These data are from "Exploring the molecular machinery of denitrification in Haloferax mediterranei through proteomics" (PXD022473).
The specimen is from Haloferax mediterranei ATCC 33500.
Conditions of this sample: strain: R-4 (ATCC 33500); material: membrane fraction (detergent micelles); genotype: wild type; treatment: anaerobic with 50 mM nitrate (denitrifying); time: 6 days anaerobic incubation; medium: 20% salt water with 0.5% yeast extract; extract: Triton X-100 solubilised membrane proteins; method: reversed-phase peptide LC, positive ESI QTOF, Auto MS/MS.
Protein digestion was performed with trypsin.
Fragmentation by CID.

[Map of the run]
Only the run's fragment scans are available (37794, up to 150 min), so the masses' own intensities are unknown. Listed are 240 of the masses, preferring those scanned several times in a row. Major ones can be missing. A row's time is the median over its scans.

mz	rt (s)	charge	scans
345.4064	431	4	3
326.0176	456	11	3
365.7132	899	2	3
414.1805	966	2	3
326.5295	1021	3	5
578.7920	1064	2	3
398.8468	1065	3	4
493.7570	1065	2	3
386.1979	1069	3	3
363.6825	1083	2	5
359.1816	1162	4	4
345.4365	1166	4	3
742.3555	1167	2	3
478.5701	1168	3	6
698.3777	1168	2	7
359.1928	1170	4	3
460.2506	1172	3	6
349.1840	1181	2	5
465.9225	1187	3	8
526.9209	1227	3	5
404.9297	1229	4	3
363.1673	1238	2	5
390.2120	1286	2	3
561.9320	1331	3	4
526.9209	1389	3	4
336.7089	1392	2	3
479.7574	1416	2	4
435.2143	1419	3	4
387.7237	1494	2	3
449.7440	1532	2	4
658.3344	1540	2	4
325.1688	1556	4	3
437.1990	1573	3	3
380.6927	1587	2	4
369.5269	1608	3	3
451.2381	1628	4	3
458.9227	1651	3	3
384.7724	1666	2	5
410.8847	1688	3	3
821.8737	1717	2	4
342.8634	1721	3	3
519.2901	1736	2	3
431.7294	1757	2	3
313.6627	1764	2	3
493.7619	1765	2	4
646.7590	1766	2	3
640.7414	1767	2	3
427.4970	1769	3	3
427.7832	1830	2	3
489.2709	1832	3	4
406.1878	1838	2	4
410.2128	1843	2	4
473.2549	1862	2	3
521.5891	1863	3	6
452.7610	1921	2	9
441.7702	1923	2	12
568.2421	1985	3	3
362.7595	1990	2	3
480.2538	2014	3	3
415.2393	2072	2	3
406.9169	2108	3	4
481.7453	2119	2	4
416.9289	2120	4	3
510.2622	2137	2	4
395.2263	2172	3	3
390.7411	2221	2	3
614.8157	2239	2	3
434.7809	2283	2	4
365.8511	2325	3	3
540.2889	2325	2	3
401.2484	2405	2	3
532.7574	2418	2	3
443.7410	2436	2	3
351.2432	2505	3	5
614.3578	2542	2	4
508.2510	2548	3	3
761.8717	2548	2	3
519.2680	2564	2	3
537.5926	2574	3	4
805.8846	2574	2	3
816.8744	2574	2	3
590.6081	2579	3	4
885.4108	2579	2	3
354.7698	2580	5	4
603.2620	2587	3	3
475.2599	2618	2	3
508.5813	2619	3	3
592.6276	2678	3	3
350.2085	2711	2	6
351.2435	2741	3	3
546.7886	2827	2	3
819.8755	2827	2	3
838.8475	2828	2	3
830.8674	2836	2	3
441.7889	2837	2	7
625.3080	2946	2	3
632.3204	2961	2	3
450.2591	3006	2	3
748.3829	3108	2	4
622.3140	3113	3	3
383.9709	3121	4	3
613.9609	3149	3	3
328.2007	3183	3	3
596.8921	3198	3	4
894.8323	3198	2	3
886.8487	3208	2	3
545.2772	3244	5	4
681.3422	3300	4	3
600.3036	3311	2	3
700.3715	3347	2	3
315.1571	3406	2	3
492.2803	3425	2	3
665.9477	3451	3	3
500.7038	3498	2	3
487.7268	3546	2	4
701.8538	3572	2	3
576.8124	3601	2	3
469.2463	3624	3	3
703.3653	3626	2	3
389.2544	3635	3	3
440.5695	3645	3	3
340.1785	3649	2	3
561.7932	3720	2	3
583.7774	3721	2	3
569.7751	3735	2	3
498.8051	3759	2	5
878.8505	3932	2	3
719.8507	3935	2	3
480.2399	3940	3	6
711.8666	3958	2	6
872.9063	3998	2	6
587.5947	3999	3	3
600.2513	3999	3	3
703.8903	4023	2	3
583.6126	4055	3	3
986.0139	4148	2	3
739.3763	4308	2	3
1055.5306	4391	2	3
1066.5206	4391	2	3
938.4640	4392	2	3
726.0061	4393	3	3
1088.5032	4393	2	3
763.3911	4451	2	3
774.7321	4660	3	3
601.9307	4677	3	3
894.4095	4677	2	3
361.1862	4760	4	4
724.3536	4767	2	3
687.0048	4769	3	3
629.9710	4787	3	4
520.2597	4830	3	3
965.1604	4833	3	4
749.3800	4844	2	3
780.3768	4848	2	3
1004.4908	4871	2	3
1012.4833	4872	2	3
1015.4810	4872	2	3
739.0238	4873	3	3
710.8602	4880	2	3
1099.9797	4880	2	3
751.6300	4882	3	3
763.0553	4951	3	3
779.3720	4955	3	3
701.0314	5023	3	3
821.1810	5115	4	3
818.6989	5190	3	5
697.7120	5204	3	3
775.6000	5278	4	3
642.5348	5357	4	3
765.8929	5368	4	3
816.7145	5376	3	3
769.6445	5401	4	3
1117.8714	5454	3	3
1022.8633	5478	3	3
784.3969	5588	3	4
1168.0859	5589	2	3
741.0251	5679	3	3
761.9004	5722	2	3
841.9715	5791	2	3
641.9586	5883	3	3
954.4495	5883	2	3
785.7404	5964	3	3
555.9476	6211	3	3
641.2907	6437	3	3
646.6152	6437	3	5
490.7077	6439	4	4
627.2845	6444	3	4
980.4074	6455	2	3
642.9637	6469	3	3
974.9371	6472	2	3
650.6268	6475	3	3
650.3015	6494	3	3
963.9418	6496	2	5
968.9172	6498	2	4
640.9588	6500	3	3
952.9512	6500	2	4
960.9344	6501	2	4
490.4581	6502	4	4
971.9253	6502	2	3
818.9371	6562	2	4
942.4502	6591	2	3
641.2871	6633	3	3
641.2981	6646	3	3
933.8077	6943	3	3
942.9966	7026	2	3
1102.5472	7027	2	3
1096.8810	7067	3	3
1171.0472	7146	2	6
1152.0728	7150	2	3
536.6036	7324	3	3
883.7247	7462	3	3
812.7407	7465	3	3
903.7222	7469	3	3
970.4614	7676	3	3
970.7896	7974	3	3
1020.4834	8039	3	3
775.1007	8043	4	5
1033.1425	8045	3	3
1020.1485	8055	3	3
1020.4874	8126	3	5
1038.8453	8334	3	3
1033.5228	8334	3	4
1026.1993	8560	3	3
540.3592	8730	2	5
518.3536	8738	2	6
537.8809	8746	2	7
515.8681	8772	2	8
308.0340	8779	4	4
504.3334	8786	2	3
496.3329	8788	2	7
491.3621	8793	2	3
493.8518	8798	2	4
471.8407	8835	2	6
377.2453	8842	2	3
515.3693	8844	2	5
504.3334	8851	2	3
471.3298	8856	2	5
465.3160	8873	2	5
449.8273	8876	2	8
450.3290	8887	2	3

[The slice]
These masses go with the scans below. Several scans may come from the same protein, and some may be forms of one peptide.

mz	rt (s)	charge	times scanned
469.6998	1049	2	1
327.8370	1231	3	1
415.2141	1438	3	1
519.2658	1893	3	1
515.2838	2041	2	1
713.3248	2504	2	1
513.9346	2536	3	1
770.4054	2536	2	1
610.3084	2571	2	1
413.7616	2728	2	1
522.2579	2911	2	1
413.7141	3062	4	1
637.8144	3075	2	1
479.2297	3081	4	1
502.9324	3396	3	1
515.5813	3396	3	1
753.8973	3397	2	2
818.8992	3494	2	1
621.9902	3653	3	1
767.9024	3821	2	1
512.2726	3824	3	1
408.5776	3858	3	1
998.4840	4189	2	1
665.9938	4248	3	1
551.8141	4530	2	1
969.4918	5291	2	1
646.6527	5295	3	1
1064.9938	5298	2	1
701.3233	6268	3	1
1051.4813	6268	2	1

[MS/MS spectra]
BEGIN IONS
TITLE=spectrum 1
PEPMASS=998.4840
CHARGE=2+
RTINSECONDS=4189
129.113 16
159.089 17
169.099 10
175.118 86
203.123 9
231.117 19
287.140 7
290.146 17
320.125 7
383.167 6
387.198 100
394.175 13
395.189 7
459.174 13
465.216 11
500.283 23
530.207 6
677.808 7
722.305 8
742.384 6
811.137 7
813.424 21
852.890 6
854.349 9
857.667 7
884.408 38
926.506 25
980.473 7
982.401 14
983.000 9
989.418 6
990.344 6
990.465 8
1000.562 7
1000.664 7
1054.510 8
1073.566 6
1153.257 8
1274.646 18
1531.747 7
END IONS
Ion assignments: 175.12 is y1, 290.15 is y2, 387.20 is y3, 500.28 is y4, 742.38 is y6, 813.42 is y7, 926.51 is y8, 1073.57 is y9, 1274.65 is y11, 1531.75 is y13, 231.12 is b2, 394.18 is b3, 465.22 is b4, 722.31 is b6, 203.12 is a2, 129.11 is immonium R
Possible peptides:
- VMYAQESNFIANQLPDR | 0.99

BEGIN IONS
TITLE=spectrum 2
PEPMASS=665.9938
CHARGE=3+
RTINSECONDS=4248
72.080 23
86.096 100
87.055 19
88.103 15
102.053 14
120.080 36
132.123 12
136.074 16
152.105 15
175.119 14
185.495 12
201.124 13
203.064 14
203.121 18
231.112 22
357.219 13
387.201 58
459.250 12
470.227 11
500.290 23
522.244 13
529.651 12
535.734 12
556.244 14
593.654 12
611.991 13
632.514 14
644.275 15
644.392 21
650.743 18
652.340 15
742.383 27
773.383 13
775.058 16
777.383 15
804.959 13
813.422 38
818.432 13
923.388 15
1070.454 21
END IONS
The same neutral mass as scan 1, in a different charge state. Recurring here: that scan's b2, y1, y3, y4, y6 and y7.
Ion assignments: 175.12 is y1, 387.20 is y3, 500.29 is y4, 742.38 is y6, 813.42 is y7, 231.11 is b2, 923.39 is b8, 1070.45 is b9, 203.12 is a2, 72.08 is immonium V, 86.10 is immonium L/I, 87.06 is immonium N, 120.08 is immonium F, 136.07 is immonium Y
Possible peptides:
- VMYAQESNFIANQLPDR | 0.99

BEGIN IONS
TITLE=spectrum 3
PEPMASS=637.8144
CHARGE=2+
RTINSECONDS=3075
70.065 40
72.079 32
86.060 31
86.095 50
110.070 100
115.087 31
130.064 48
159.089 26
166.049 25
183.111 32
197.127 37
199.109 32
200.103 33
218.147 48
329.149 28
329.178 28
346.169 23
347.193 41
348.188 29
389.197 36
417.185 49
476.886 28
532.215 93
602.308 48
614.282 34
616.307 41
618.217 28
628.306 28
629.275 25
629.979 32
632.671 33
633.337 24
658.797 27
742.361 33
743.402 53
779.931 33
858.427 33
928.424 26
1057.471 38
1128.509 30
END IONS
Ion assignments: 218.15 is y2, 347.19 is y3, 743.40 is y6, 858.43 is y7, 417.19 is b4, 532.22 is b5, 629.28 is b6, 742.36 is b7, 928.42 is b8, 1057.47 is b9, 1128.51 is b10, 329.18 is y3-18, 70.07 is immonium P, 86.10 is immonium L/I, 110.07 is immonium H, 159.09 is immonium W
Possible peptides:
- (pyro)-QPAHDPLWEAK | 0.99

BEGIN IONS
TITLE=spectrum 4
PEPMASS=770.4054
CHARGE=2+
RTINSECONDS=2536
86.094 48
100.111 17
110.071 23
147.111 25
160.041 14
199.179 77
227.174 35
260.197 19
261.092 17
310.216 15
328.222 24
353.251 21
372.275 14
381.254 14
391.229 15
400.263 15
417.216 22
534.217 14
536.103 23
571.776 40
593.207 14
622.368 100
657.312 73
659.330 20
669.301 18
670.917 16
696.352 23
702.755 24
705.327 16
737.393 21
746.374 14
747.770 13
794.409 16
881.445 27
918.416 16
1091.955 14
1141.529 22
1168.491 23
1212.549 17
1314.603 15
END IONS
Ion assignments: 147.11 is y1, 260.20 is y2, 622.37 is y5, 737.39 is y6, 794.41 is y7, 881.45 is y8, 1141.53 is y10, 1212.55 is y11, 657.31 is y12^2+, 227.17 is b2, 328.22 is b3, 659.33 is b6, 746.37 is b7, 918.42 is b9, 705.33 is y13-17^2+, 310.22 is b3-18, 381.25 is b4-18, 199.18 is a2, 261.09 is int(ME), 417.22 is int(LTAM), 86.09 is immonium L/I, 110.07 is immonium H
Possible peptides:
- ILTAMESGDPHQLK | 0.90

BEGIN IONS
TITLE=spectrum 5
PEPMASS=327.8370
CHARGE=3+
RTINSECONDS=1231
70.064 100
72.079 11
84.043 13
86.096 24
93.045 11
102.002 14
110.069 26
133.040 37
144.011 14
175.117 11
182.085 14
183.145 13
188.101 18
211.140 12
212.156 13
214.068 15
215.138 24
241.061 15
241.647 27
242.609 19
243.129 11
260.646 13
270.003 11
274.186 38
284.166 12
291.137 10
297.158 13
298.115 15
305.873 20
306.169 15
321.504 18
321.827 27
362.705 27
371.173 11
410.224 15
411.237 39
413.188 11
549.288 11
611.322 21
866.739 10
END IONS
Ion assignments: 175.12 is y1, 274.19 is y2, 241.65 is y4^2+, 611.32 is y5, 306.17 is y5^2+, 362.71 is y6^2+, 411.24 is y7^2+, 371.17 is b3, 297.16 is y5-18^2+, 133.04 is a1, 321.83 is precursor-18^3+, 70.06 is immonium P, 72.08 is immonium V, 84.04 is immonium E-18, 86.10 is immonium L/I, 110.07 is immonium H
Possible peptides:
- C(cam)PLEAHVR | 0.99

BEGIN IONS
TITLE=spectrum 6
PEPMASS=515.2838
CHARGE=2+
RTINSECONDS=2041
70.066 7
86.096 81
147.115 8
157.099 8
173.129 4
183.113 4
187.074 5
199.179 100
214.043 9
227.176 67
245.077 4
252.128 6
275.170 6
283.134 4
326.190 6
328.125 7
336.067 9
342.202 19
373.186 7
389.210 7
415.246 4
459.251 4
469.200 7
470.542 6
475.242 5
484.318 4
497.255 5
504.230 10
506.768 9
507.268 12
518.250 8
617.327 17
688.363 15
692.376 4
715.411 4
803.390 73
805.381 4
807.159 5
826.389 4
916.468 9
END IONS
Ion assignments: 147.12 is y1, 275.17 is y3, 389.21 is y4, 518.25 is y5, 617.33 is y6, 688.36 is y7, 803.39 is y8, 916.47 is y9, 227.18 is b2, 342.20 is b3, 199.18 is a2, 506.77 is precursor-17^2+, 86.10 is immonium L/I
Possible peptides:
- LLDAVENGAK | 0.99

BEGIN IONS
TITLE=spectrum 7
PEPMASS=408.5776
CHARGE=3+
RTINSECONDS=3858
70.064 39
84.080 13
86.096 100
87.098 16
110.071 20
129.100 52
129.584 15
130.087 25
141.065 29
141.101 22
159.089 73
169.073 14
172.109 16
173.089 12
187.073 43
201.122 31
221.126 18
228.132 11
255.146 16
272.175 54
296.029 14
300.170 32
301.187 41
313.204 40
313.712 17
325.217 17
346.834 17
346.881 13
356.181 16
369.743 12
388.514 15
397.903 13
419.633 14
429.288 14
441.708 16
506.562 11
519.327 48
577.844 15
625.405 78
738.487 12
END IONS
Ion assignments: 301.19 is y3, 429.29 is y4, 625.41 is y6, 313.20 is y6^2+, 738.49 is y7, 369.74 is y7^2+, 519.33 is y9^2+, 187.07 is b2, 129.10 is y1-18, 130.09 is y1-17, 272.18 is int(LW-28), 300.17 is int(LW), 70.06 is immonium P, 84.08 is immonium K-17, 86.10 is immonium L/I, 159.09 is immonium W
Possible peptides:
- ADLWLPVKPGK | 0.99

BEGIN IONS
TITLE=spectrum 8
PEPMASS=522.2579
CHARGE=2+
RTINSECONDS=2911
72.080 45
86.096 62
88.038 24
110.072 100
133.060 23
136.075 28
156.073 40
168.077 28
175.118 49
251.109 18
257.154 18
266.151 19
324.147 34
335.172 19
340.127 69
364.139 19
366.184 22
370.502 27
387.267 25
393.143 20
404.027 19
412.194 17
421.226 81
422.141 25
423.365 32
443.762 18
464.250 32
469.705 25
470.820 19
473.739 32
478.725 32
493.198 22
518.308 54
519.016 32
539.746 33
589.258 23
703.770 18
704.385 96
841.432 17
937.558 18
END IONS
Ion assignments: 175.12 is y1, 387.27 is y3, 518.31 is y4, 704.39 is y5, 421.23 is y6^2+, 340.13 is b3, 72.08 is immonium V, 86.10 is immonium L/I, 88.04 is immonium D, 110.07 is immonium H
Possible peptides:
- SDHWMLVR | 0.99

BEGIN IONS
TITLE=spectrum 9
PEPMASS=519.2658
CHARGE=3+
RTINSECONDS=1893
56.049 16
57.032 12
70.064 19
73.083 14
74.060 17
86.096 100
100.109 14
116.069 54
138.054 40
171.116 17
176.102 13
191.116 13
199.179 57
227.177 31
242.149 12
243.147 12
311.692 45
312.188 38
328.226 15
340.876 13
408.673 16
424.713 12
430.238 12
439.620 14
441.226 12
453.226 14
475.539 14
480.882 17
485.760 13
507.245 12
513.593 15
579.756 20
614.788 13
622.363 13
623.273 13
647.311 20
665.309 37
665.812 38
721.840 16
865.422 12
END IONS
Compared with scan 4, this peptide measures about 15.98 Da heavier. The peaks in common include scan 4's b2, b3 and y5. Moved by the same mass, divided by the ion's charge: that scan's y12^2+ to 665.31.
Ion assignments: 74.06 is y1^2+, 622.36 is y5, 311.69 is y5^2+, 441.23 is y8^2+, 614.79 is y11^2+, 665.31 is y12^2+, 721.84 is y13^2+, 227.18 is b2, 328.23 is b3, 199.18 is a2, 513.59 is precursor-17^3+, 242.15 is int(QL), 70.06 is immonium P, 86.10 is immonium L/I, 665.81 is y12^2+ 13C
Possible peptides:
- ILTAM(ox)ESGDPHQLK | 0.90

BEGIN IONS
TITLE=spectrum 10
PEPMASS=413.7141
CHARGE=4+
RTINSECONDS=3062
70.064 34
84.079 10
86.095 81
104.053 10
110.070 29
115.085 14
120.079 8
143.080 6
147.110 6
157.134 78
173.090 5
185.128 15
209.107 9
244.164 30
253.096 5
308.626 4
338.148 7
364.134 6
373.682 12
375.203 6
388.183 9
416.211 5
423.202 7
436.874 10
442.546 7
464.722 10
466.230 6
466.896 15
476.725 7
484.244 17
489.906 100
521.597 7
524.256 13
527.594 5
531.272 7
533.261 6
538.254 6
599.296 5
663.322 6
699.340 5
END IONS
Ion assignments: 244.16 is y2, 375.20 is y3, 416.21 is y7^2+, 663.32 is y11^2+, 442.55 is y11^3+, 466.23 is y12^3+, 489.91 is y13^3+, 527.59 is y14^3+, 185.13 is b2, 157.13 is a2, 115.09 is int(AA-28), 143.08 is int(AA), 173.09 is int(AT), 70.06 is immonium P, 86.10 is immonium L/I, 104.05 is immonium M, 110.07 is immonium H, 120.08 is immonium F
Possible peptides:
- AIAAEHDLHATFMPK | 0.40
- anything else | 0.60

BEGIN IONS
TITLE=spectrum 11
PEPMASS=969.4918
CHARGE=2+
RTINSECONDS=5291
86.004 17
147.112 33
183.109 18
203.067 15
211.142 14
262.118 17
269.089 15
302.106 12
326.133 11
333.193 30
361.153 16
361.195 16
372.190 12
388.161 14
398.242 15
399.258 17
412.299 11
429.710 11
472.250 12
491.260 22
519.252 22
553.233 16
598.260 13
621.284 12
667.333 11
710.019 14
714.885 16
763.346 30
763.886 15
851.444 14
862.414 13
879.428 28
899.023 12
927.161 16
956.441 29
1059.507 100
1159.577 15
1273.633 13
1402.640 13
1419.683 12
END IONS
Ion assignments: 147.11 is y1, 333.19 is y2, 1059.51 is y9, 372.19 is b5, 519.25 is b6, 879.43 is b9, 1419.68 is b14, 183.11 is b2-18, 763.35 is b8-17, 862.41 is b9-17, 1402.64 is b14-17, 491.26 is a6, 262.12 is int(FN)
Possible peptides:
- LSGGGFFNVPTNEVADWK | 0.90

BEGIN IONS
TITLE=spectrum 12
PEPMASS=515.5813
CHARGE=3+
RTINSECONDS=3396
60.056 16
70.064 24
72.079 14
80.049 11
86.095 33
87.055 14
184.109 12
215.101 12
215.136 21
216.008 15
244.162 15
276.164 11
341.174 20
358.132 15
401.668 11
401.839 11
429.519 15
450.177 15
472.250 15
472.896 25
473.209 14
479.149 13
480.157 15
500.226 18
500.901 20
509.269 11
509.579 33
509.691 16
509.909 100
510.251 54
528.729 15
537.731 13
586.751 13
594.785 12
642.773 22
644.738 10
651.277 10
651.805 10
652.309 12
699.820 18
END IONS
Ion assignments: no assignments
Possible peptides: no reliable match

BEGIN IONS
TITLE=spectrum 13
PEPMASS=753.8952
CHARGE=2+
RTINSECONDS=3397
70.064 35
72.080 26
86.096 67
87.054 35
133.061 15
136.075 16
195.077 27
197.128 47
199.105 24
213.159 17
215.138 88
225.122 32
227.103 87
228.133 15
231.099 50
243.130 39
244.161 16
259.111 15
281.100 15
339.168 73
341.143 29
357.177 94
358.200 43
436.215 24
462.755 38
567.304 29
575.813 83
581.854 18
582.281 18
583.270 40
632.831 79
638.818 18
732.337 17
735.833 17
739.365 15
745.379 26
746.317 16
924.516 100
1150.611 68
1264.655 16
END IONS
Ion assignments: 244.16 is y2, 924.52 is y8, 462.76 is y8^2+, 1150.61 is y10, 575.81 is y10^2+, 1264.66 is y11, 632.83 is y11^2+, 243.13 is b2, 357.18 is b3, 583.27 is b5, 567.30 is y10-17^2+, 225.12 is b2-18, 339.17 is b3-18, 436.22 is b4-18, 215.14 is a2, 745.38 is precursor-17^2+, 227.10 is int(PE), 228.13 is int(IN), 341.14 is int(NPE), 70.06 is immonium P, 86.10 is immonium L/I
Possible peptides:
- EINPEPQLDINPK | 0.90

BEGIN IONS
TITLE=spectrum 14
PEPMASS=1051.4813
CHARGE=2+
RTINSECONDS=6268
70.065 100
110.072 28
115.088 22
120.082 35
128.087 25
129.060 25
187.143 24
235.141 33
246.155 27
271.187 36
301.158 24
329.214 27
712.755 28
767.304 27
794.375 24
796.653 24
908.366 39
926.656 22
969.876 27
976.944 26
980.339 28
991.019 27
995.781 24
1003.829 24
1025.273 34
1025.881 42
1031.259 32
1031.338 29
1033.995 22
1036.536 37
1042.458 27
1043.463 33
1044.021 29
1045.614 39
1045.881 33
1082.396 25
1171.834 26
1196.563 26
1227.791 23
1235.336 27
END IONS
Ion assignments: 246.16 is y2, 908.37 is y8, 187.14 is a2, 1042.46 is precursor-18^2+, 110.07 is immonium H
Possible peptides:
- ITWDEALDHIASEMEDAR | 0.60
- anything else | 0.40

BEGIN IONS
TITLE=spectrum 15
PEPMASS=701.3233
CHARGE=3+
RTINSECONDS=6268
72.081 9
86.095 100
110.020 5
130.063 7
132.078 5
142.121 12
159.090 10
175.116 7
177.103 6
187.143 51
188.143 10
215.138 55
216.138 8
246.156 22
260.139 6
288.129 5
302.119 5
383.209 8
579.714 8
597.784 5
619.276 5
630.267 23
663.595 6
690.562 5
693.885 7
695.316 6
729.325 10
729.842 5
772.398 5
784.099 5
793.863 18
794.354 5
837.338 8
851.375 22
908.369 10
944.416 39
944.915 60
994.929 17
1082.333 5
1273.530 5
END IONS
Ion assignments: 175.12 is y1, 246.16 is y2, 837.34 is y7, 908.37 is y8, 1273.53 is y11, 729.33 is y13^2+, 793.86 is y14^2+, 851.38 is y15^2+, 944.42 is y16^2+, 994.93 is y17^2+, 215.14 is b2, 597.78 is b10^2+, 383.21 is b3-18, 187.14 is a2, 695.32 is precursor-18^3+, 86.10 is immonium L/I, 159.09 is immonium W, 944.92 is y16^2+ 13C
Possible peptides:
- ITWDEALDHIASEMEDAR | 0.99

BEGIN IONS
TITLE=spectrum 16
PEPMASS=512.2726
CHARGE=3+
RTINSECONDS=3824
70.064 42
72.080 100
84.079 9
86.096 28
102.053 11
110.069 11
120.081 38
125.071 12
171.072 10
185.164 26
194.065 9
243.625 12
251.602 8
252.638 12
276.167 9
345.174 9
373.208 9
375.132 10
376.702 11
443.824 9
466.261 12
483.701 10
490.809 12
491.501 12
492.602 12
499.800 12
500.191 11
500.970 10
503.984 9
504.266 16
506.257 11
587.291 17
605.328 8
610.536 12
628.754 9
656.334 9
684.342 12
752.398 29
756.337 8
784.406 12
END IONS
Ion assignments: 605.33 is y6, 752.40 is y7, 376.70 is y7^2+, 587.29 is b5, 684.34 is b6, 373.21 is y4-17, 185.16 is a2, 70.06 is immonium P, 72.08 is immonium V, 86.10 is immonium L/I, 120.08 is immonium F
Possible peptides:
- LVC(cam)VDPVFTNTAAK | 0.90

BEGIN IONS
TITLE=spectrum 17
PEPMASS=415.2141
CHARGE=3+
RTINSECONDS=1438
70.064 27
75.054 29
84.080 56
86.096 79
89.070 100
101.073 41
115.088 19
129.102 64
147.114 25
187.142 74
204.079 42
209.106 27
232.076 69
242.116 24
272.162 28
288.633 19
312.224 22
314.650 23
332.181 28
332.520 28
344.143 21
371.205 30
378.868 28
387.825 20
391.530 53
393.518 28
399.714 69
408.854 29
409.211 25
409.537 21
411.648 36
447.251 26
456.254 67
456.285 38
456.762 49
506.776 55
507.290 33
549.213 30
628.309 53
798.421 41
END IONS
Ion assignments: 628.31 is y5, 371.21 is y6^2+, 798.42 is y7, 399.71 is y7^2+, 456.25 is y8^2+, 506.78 is y9^2+, 391.53 is y10^3+, 232.08 is b2, 447.25 is y8-18^2+, 204.08 is a2, 409.21 is precursor-18^3+, 409.54 is precursor-17^3+, 272.16 is int(TLG), 86.10 is immonium L/I
Possible peptides:
- AC(cam)TLGLSHTQR | 0.99

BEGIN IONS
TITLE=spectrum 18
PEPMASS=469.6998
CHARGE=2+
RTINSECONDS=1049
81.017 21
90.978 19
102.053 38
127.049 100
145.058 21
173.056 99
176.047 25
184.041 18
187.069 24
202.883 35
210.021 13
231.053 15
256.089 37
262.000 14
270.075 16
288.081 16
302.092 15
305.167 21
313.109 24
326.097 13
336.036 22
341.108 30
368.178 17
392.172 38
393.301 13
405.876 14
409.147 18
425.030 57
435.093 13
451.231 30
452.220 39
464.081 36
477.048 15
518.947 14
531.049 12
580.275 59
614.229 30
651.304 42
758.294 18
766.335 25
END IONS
Ion assignments: 451.23 is y3, 580.28 is y4, 651.30 is y5, 766.34 is y6, 173.06 is b2, 288.08 is b3, 270.08 is b3-18, 341.11 is b4-18, 145.06 is a2
Possible peptides:
- GDDAEFER | 0.99

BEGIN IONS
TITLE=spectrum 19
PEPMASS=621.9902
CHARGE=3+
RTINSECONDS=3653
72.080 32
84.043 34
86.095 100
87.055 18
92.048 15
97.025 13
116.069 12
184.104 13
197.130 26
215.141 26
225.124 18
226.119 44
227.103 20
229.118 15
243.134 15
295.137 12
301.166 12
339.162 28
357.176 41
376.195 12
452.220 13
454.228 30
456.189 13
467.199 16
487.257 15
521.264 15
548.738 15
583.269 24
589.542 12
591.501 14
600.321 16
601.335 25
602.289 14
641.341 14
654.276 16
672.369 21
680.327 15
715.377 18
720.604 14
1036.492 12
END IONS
Relative to scan 13, the neutral mass is about 357.17 Da heavier. Recurring here: scan 13's b2, b3 and b5. Moved by the same mass, divided by the ion's charge: scan 13's y2 to 601.34 (y5 here), y8^2+ to 641.34 (y11^2+ here).
Ion assignments: 601.34 is y5, 301.17 is y5^2+, 715.38 is y6, 641.34 is y11^2+, 243.13 is b2, 357.18 is b3, 454.23 is b4, 583.27 is b5, 680.33 is b6, 1036.49 is b9, 225.12 is b2-18, 339.16 is b3-18, 215.14 is a2, 226.12 is int(PQ), 227.10 is int(PE), 229.12 is int(LD), 84.04 is immonium E-18, 86.10 is immonium L/I, 87.06 is immonium N
Possible peptides:
- EINPEPQLDINPKDAK(carb) | 0.70
- EINPEPQLDINPK(carb)DAK | 0.20

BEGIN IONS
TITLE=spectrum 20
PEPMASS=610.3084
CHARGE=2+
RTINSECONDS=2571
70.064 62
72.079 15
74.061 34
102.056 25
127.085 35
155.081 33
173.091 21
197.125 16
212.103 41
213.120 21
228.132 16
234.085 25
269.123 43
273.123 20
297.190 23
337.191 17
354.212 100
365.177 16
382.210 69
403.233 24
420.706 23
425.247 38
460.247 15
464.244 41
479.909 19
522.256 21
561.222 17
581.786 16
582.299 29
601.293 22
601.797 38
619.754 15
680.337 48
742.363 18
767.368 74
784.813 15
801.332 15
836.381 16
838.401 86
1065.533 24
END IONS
Ion assignments: 403.23 is y3, 460.25 is y4, 680.34 is y6, 767.37 is y7, 838.40 is y8, 1065.53 is y11, 581.79 is y12^2+, 155.08 is b2, 212.10 is b3, 269.12 is b4, 382.21 is b5, 273.12 is y2-17, 742.36 is b9-18, 127.09 is a2, 354.21 is a5, 601.29 is precursor-18^2+, 601.80 is precursor-17^2+, 228.13 is int(GGI), 70.06 is immonium P
Possible peptides:
- GPGGIASGYGIDR | 0.99

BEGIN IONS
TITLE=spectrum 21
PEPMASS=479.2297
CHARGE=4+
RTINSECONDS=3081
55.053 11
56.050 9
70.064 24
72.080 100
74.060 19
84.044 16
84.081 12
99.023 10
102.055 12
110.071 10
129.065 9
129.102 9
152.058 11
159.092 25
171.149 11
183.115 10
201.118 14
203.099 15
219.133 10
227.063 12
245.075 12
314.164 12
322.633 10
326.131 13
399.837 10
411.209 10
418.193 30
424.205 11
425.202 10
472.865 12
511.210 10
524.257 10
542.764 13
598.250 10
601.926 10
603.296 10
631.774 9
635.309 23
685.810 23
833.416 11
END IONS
Ion assignments: no assignments
Possible peptides: none found

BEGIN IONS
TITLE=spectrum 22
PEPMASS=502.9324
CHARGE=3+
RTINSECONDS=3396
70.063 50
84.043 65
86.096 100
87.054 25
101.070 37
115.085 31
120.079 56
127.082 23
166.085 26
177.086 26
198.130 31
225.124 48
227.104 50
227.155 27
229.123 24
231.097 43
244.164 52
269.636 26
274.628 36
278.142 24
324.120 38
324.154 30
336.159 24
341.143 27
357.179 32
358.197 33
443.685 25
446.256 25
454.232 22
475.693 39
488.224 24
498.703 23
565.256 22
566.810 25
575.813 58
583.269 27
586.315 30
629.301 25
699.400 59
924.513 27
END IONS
The same neutral mass as scan 13, in a different charge state and at about the same time. Recurring here: that scan's b3, b5, y2, y8 and y10^2+.
Ion assignments: 244.16 is y2, 586.32 is y5, 699.40 is y6, 924.51 is y8, 575.81 is y10^2+, 357.18 is b3, 454.23 is b4, 583.27 is b5, 566.81 is y10-18^2+, 225.12 is b2-18, 565.26 is b5-18, 324.15 is int(PEP), 341.14 is int(NPE), 70.06 is immonium P, 84.04 is immonium E-18, 86.10 is immonium L/I, 87.05 is immonium N, 101.07 is immonium Q
Possible peptides:
- EINPEPQLDINPK | 0.99

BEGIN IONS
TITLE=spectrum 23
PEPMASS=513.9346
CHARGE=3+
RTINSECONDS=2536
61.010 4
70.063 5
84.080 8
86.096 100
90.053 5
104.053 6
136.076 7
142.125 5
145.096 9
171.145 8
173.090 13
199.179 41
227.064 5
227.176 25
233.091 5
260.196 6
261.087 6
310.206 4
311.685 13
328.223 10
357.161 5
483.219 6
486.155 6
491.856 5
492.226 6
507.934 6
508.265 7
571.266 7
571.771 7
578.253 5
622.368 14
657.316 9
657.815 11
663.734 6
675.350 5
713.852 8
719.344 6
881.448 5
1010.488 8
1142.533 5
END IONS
Same neutral mass as scan 4, at another charge and at about the same time. Shared peaks include that scan's b2, b3, y2, y5, y8 and y12^2+.
Ion assignments: 260.20 is y2, 622.37 is y5, 311.69 is y5^2+, 881.45 is y8, 1010.49 is y9, 571.27 is y10^2+, 657.32 is y12^2+, 713.85 is y13^2+, 227.18 is b2, 328.22 is b3, 199.18 is a2, 507.93 is precursor-18^3+, 145.10 is int(TA-28), 173.09 is int(TA), 70.06 is immonium P, 84.08 is immonium K-17, 86.10 is immonium L/I, 104.05 is immonium M, 508.27 is precursor-18^3+ 13C, 571.77 is y10^2+ 13C, 657.82 is y12^2+ 13C
Possible peptides:
- ILTAMESGDPHQLK | 0.99

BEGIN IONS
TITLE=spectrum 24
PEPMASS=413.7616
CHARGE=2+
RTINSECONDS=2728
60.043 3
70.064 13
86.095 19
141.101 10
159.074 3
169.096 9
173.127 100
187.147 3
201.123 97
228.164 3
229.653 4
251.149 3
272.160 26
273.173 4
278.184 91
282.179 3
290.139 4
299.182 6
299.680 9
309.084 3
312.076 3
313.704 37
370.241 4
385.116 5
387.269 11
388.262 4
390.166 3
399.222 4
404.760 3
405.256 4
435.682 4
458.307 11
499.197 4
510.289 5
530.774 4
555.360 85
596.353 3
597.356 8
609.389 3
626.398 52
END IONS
Ion assignments: 387.27 is y3, 458.31 is y4, 555.36 is y5, 278.18 is y5^2+, 626.40 is y6, 313.70 is y6^2+, 370.24 is y7^2+, 201.12 is b2, 272.16 is b3, 173.13 is a2, 404.76 is precursor-18^2+, 141.10 is int(AP-28), 169.10 is int(AP), 282.18 is int(LAP), 60.04 is immonium S, 70.06 is immonium P, 86.10 is immonium L/I
Possible peptides:
- SLAPALVR | 0.99

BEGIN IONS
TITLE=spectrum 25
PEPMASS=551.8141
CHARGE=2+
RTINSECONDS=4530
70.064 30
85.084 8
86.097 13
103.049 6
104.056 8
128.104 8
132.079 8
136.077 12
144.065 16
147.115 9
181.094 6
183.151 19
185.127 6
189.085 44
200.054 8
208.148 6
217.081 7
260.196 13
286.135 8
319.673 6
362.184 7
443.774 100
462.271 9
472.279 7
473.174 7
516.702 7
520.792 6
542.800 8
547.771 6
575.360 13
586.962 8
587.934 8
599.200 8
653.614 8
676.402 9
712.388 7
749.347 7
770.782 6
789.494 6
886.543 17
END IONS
Ion assignments: 147.12 is y1, 260.20 is y2, 462.27 is y4, 575.36 is y5, 676.40 is y6, 789.49 is y7, 886.54 is y8, 443.77 is y8^2+, 217.08 is b2, 712.39 is b7, 189.09 is a2, 286.14 is a3, 542.80 is precursor-18^2+, 185.13 is int(LA), 70.06 is immonium P, 86.10 is immonium L/I
Possible peptides:
- DTPLTLAMIK | 0.99

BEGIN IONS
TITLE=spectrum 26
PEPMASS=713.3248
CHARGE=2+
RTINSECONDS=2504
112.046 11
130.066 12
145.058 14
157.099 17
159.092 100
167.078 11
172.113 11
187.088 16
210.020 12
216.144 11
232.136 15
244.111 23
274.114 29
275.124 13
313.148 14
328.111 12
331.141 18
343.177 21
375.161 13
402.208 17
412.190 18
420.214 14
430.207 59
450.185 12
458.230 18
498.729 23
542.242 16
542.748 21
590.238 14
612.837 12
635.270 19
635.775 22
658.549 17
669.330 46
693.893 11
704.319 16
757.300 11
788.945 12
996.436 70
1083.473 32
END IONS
Ion assignments: 232.14 is y2, 458.23 is y4, 669.33 is y6, 996.44 is y9, 498.73 is y9^2+, 1083.47 is y10, 542.24 is y10^2+, 635.27 is y11^2+, 157.10 is b2, 343.18 is b3, 430.21 is b4, 757.30 is b7, 412.19 is b4-18, 704.32 is precursor-18^2+, 328.11 is int(PDD), 331.14 is int(GWS), 159.09 is immonium W, 542.75 is y10^2+ 13C, 635.78 is y11^2+ 13C
Possible peptides:
- VGWSPDDPNPEGR | 0.99

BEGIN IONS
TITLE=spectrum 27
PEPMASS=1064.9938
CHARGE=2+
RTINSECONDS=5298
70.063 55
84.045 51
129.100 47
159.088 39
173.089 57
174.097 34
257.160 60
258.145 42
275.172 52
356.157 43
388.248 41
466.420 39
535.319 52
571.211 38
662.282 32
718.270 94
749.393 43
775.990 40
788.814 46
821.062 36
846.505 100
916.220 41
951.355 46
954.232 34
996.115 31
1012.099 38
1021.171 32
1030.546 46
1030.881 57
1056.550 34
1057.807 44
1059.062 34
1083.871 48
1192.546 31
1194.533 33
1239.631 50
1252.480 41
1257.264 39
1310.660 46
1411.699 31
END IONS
Ion assignments: 275.17 is y2, 388.25 is y3, 535.32 is y4, 846.51 is y7, 1239.63 is y10, 1310.66 is y11, 1411.70 is y12, 173.09 is b2, 718.27 is b6, 257.16 is y2-18, 258.15 is y2-17, 571.21 is b5-18, 70.06 is immonium P, 84.05 is immonium E-18
Possible peptides:
- TADDWETADDYPLTFIQK | 0.90

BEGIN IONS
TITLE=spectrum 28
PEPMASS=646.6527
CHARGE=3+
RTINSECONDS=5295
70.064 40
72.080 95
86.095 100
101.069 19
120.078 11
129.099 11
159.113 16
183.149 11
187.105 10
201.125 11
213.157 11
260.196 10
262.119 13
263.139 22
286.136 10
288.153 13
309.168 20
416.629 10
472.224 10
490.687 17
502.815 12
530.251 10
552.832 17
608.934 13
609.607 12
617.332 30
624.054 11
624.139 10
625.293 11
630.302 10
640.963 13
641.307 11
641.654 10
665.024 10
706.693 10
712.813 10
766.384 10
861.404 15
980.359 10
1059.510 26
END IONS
Ion assignments: 861.40 is y7, 1059.51 is y9, 530.25 is y9^2+, 201.13 is b2, 640.96 is precursor-17^3+, 262.12 is int(FN), 70.06 is immonium P, 72.08 is immonium V, 86.10 is immonium L/I, 120.08 is immonium F
Possible peptides:
- LSGGGFFNVPTNEVADWK | 0.60
- anything else | 0.40

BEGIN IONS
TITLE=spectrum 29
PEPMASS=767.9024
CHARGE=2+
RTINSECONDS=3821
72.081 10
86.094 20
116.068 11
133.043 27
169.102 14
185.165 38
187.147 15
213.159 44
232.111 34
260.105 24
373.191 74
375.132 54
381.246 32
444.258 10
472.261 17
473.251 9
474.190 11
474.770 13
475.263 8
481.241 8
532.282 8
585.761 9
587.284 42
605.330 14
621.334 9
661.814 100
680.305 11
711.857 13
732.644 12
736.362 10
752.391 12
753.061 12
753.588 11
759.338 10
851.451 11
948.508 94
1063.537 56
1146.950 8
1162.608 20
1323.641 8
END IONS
Same neutral mass as scan 16, at another charge and at about the same time. Shared peaks include scan 16's b5, y6 and y7.
Ion assignments: 605.33 is y6, 752.39 is y7, 851.45 is y8, 948.51 is y9, 474.77 is y9^2+, 1063.54 is y10, 532.28 is y10^2+, 1162.61 is y11, 661.81 is y12^2+, 213.16 is b2, 373.19 is b3, 472.26 is b4, 587.28 is b5, 185.17 is a2, 232.11 is int(VC(cam)-28), 260.11 is int(VC(cam)), 375.13 is int(C(cam)VD), 72.08 is immonium V, 86.09 is immonium L/I, 133.04 is immonium C(cam)
Possible peptides:
- LVC(cam)VDPVFTNTAAK | 0.99

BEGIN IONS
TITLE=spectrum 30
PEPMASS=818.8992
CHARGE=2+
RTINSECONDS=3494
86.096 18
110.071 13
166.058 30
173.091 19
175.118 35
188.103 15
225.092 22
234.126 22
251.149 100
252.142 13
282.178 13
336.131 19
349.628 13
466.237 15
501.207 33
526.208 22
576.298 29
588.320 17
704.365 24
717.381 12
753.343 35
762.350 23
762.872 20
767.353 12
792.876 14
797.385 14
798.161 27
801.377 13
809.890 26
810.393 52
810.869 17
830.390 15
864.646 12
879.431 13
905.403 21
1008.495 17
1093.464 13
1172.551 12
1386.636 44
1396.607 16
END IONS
Ion assignments: 175.12 is y1, 588.32 is y4, 1008.50 is y7, 1386.64 is y10, 762.35 is y11^2+, 251.15 is b2, 466.24 is b4, 753.34 is y11-18^2+, 809.89 is precursor-18^2+, 86.10 is immonium L/I, 110.07 is immonium H
Possible peptides:
- IHSQYEYQNWLR | 0.99

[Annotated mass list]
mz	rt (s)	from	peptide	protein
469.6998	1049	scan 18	GDDAEFER	dmsA
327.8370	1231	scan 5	C(cam)PLEAHVR	dmsA
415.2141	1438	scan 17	AC(cam)TLGLSHTQR	dmsA
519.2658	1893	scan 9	ILTAM(ox)ESGDPHQLK	dmsA
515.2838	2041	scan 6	LLDAVENGAK	dmsA
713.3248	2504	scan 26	VGWSPDDPNPEGR	dmsA
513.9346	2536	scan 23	ILTAMESGDPHQLK	dmsA
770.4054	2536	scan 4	ILTAMESGDPHQLK	dmsA
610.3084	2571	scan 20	GPGGIASGYGIDR	dmsA
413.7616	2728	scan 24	SLAPALVR	dmsA
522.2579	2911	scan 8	SDHWMLVR	dmsA
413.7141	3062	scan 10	AIAAEHDLHATFMPK (only a guess)	glnA3, if the peptide is right
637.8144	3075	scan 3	(pyro)-QPAHDPLWEAK	dmsA
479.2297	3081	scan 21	unassigned	-
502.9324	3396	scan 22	EINPEPQLDINPK	dmsA
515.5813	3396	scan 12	unassigned	-
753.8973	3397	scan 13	EINPEPQLDINPK	dmsA
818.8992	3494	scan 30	IHSQYEYQNWLR	dmsA
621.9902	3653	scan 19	EINPEPQLDINPKDAK(carb) (site uncertain)	dmsA
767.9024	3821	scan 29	LVC(cam)VDPVFTNTAAK	dmsA
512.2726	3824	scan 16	LVC(cam)VDPVFTNTAAK	dmsA
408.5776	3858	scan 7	ADLWLPVKPGK	dmsA
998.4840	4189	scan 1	VMYAQESNFIANQLPDR	dmsA
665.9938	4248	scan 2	VMYAQESNFIANQLPDR	dmsA
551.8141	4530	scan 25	DTPLTLAMIK	dmsA
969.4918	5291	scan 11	LSGGGFFNVPTNEVADWK	dmsA
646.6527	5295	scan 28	LSGGGFFNVPTNEVADWK (uncertain)	dmsA, if the peptide is right
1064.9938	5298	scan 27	TADDWETADDYPLTFIQK	dmsA
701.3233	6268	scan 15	ITWDEALDHIASEMEDAR	dmsA
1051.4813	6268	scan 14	ITWDEALDHIASEMEDAR (uncertain)	dmsA, if the peptide is right

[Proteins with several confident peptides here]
- Scans 1, 2, 3, 4, 5, 6, 7, 8, 9, 11, 13, 15, 16, 17, 18, 19, 20, 22, 23, 24, 25, 26, 27, 29 and 30: 20 peptides of Dimethylsulfoxide reductase (dmsA, I3R6N8). These scans cover residues 72-79, 99-109, 123-161, 212-229, 253-297, 314-321, 417-429, 488-518, 574-592, 677-694 and 700-727 of its 831 residues. Scans 14 and 28 may belong here too.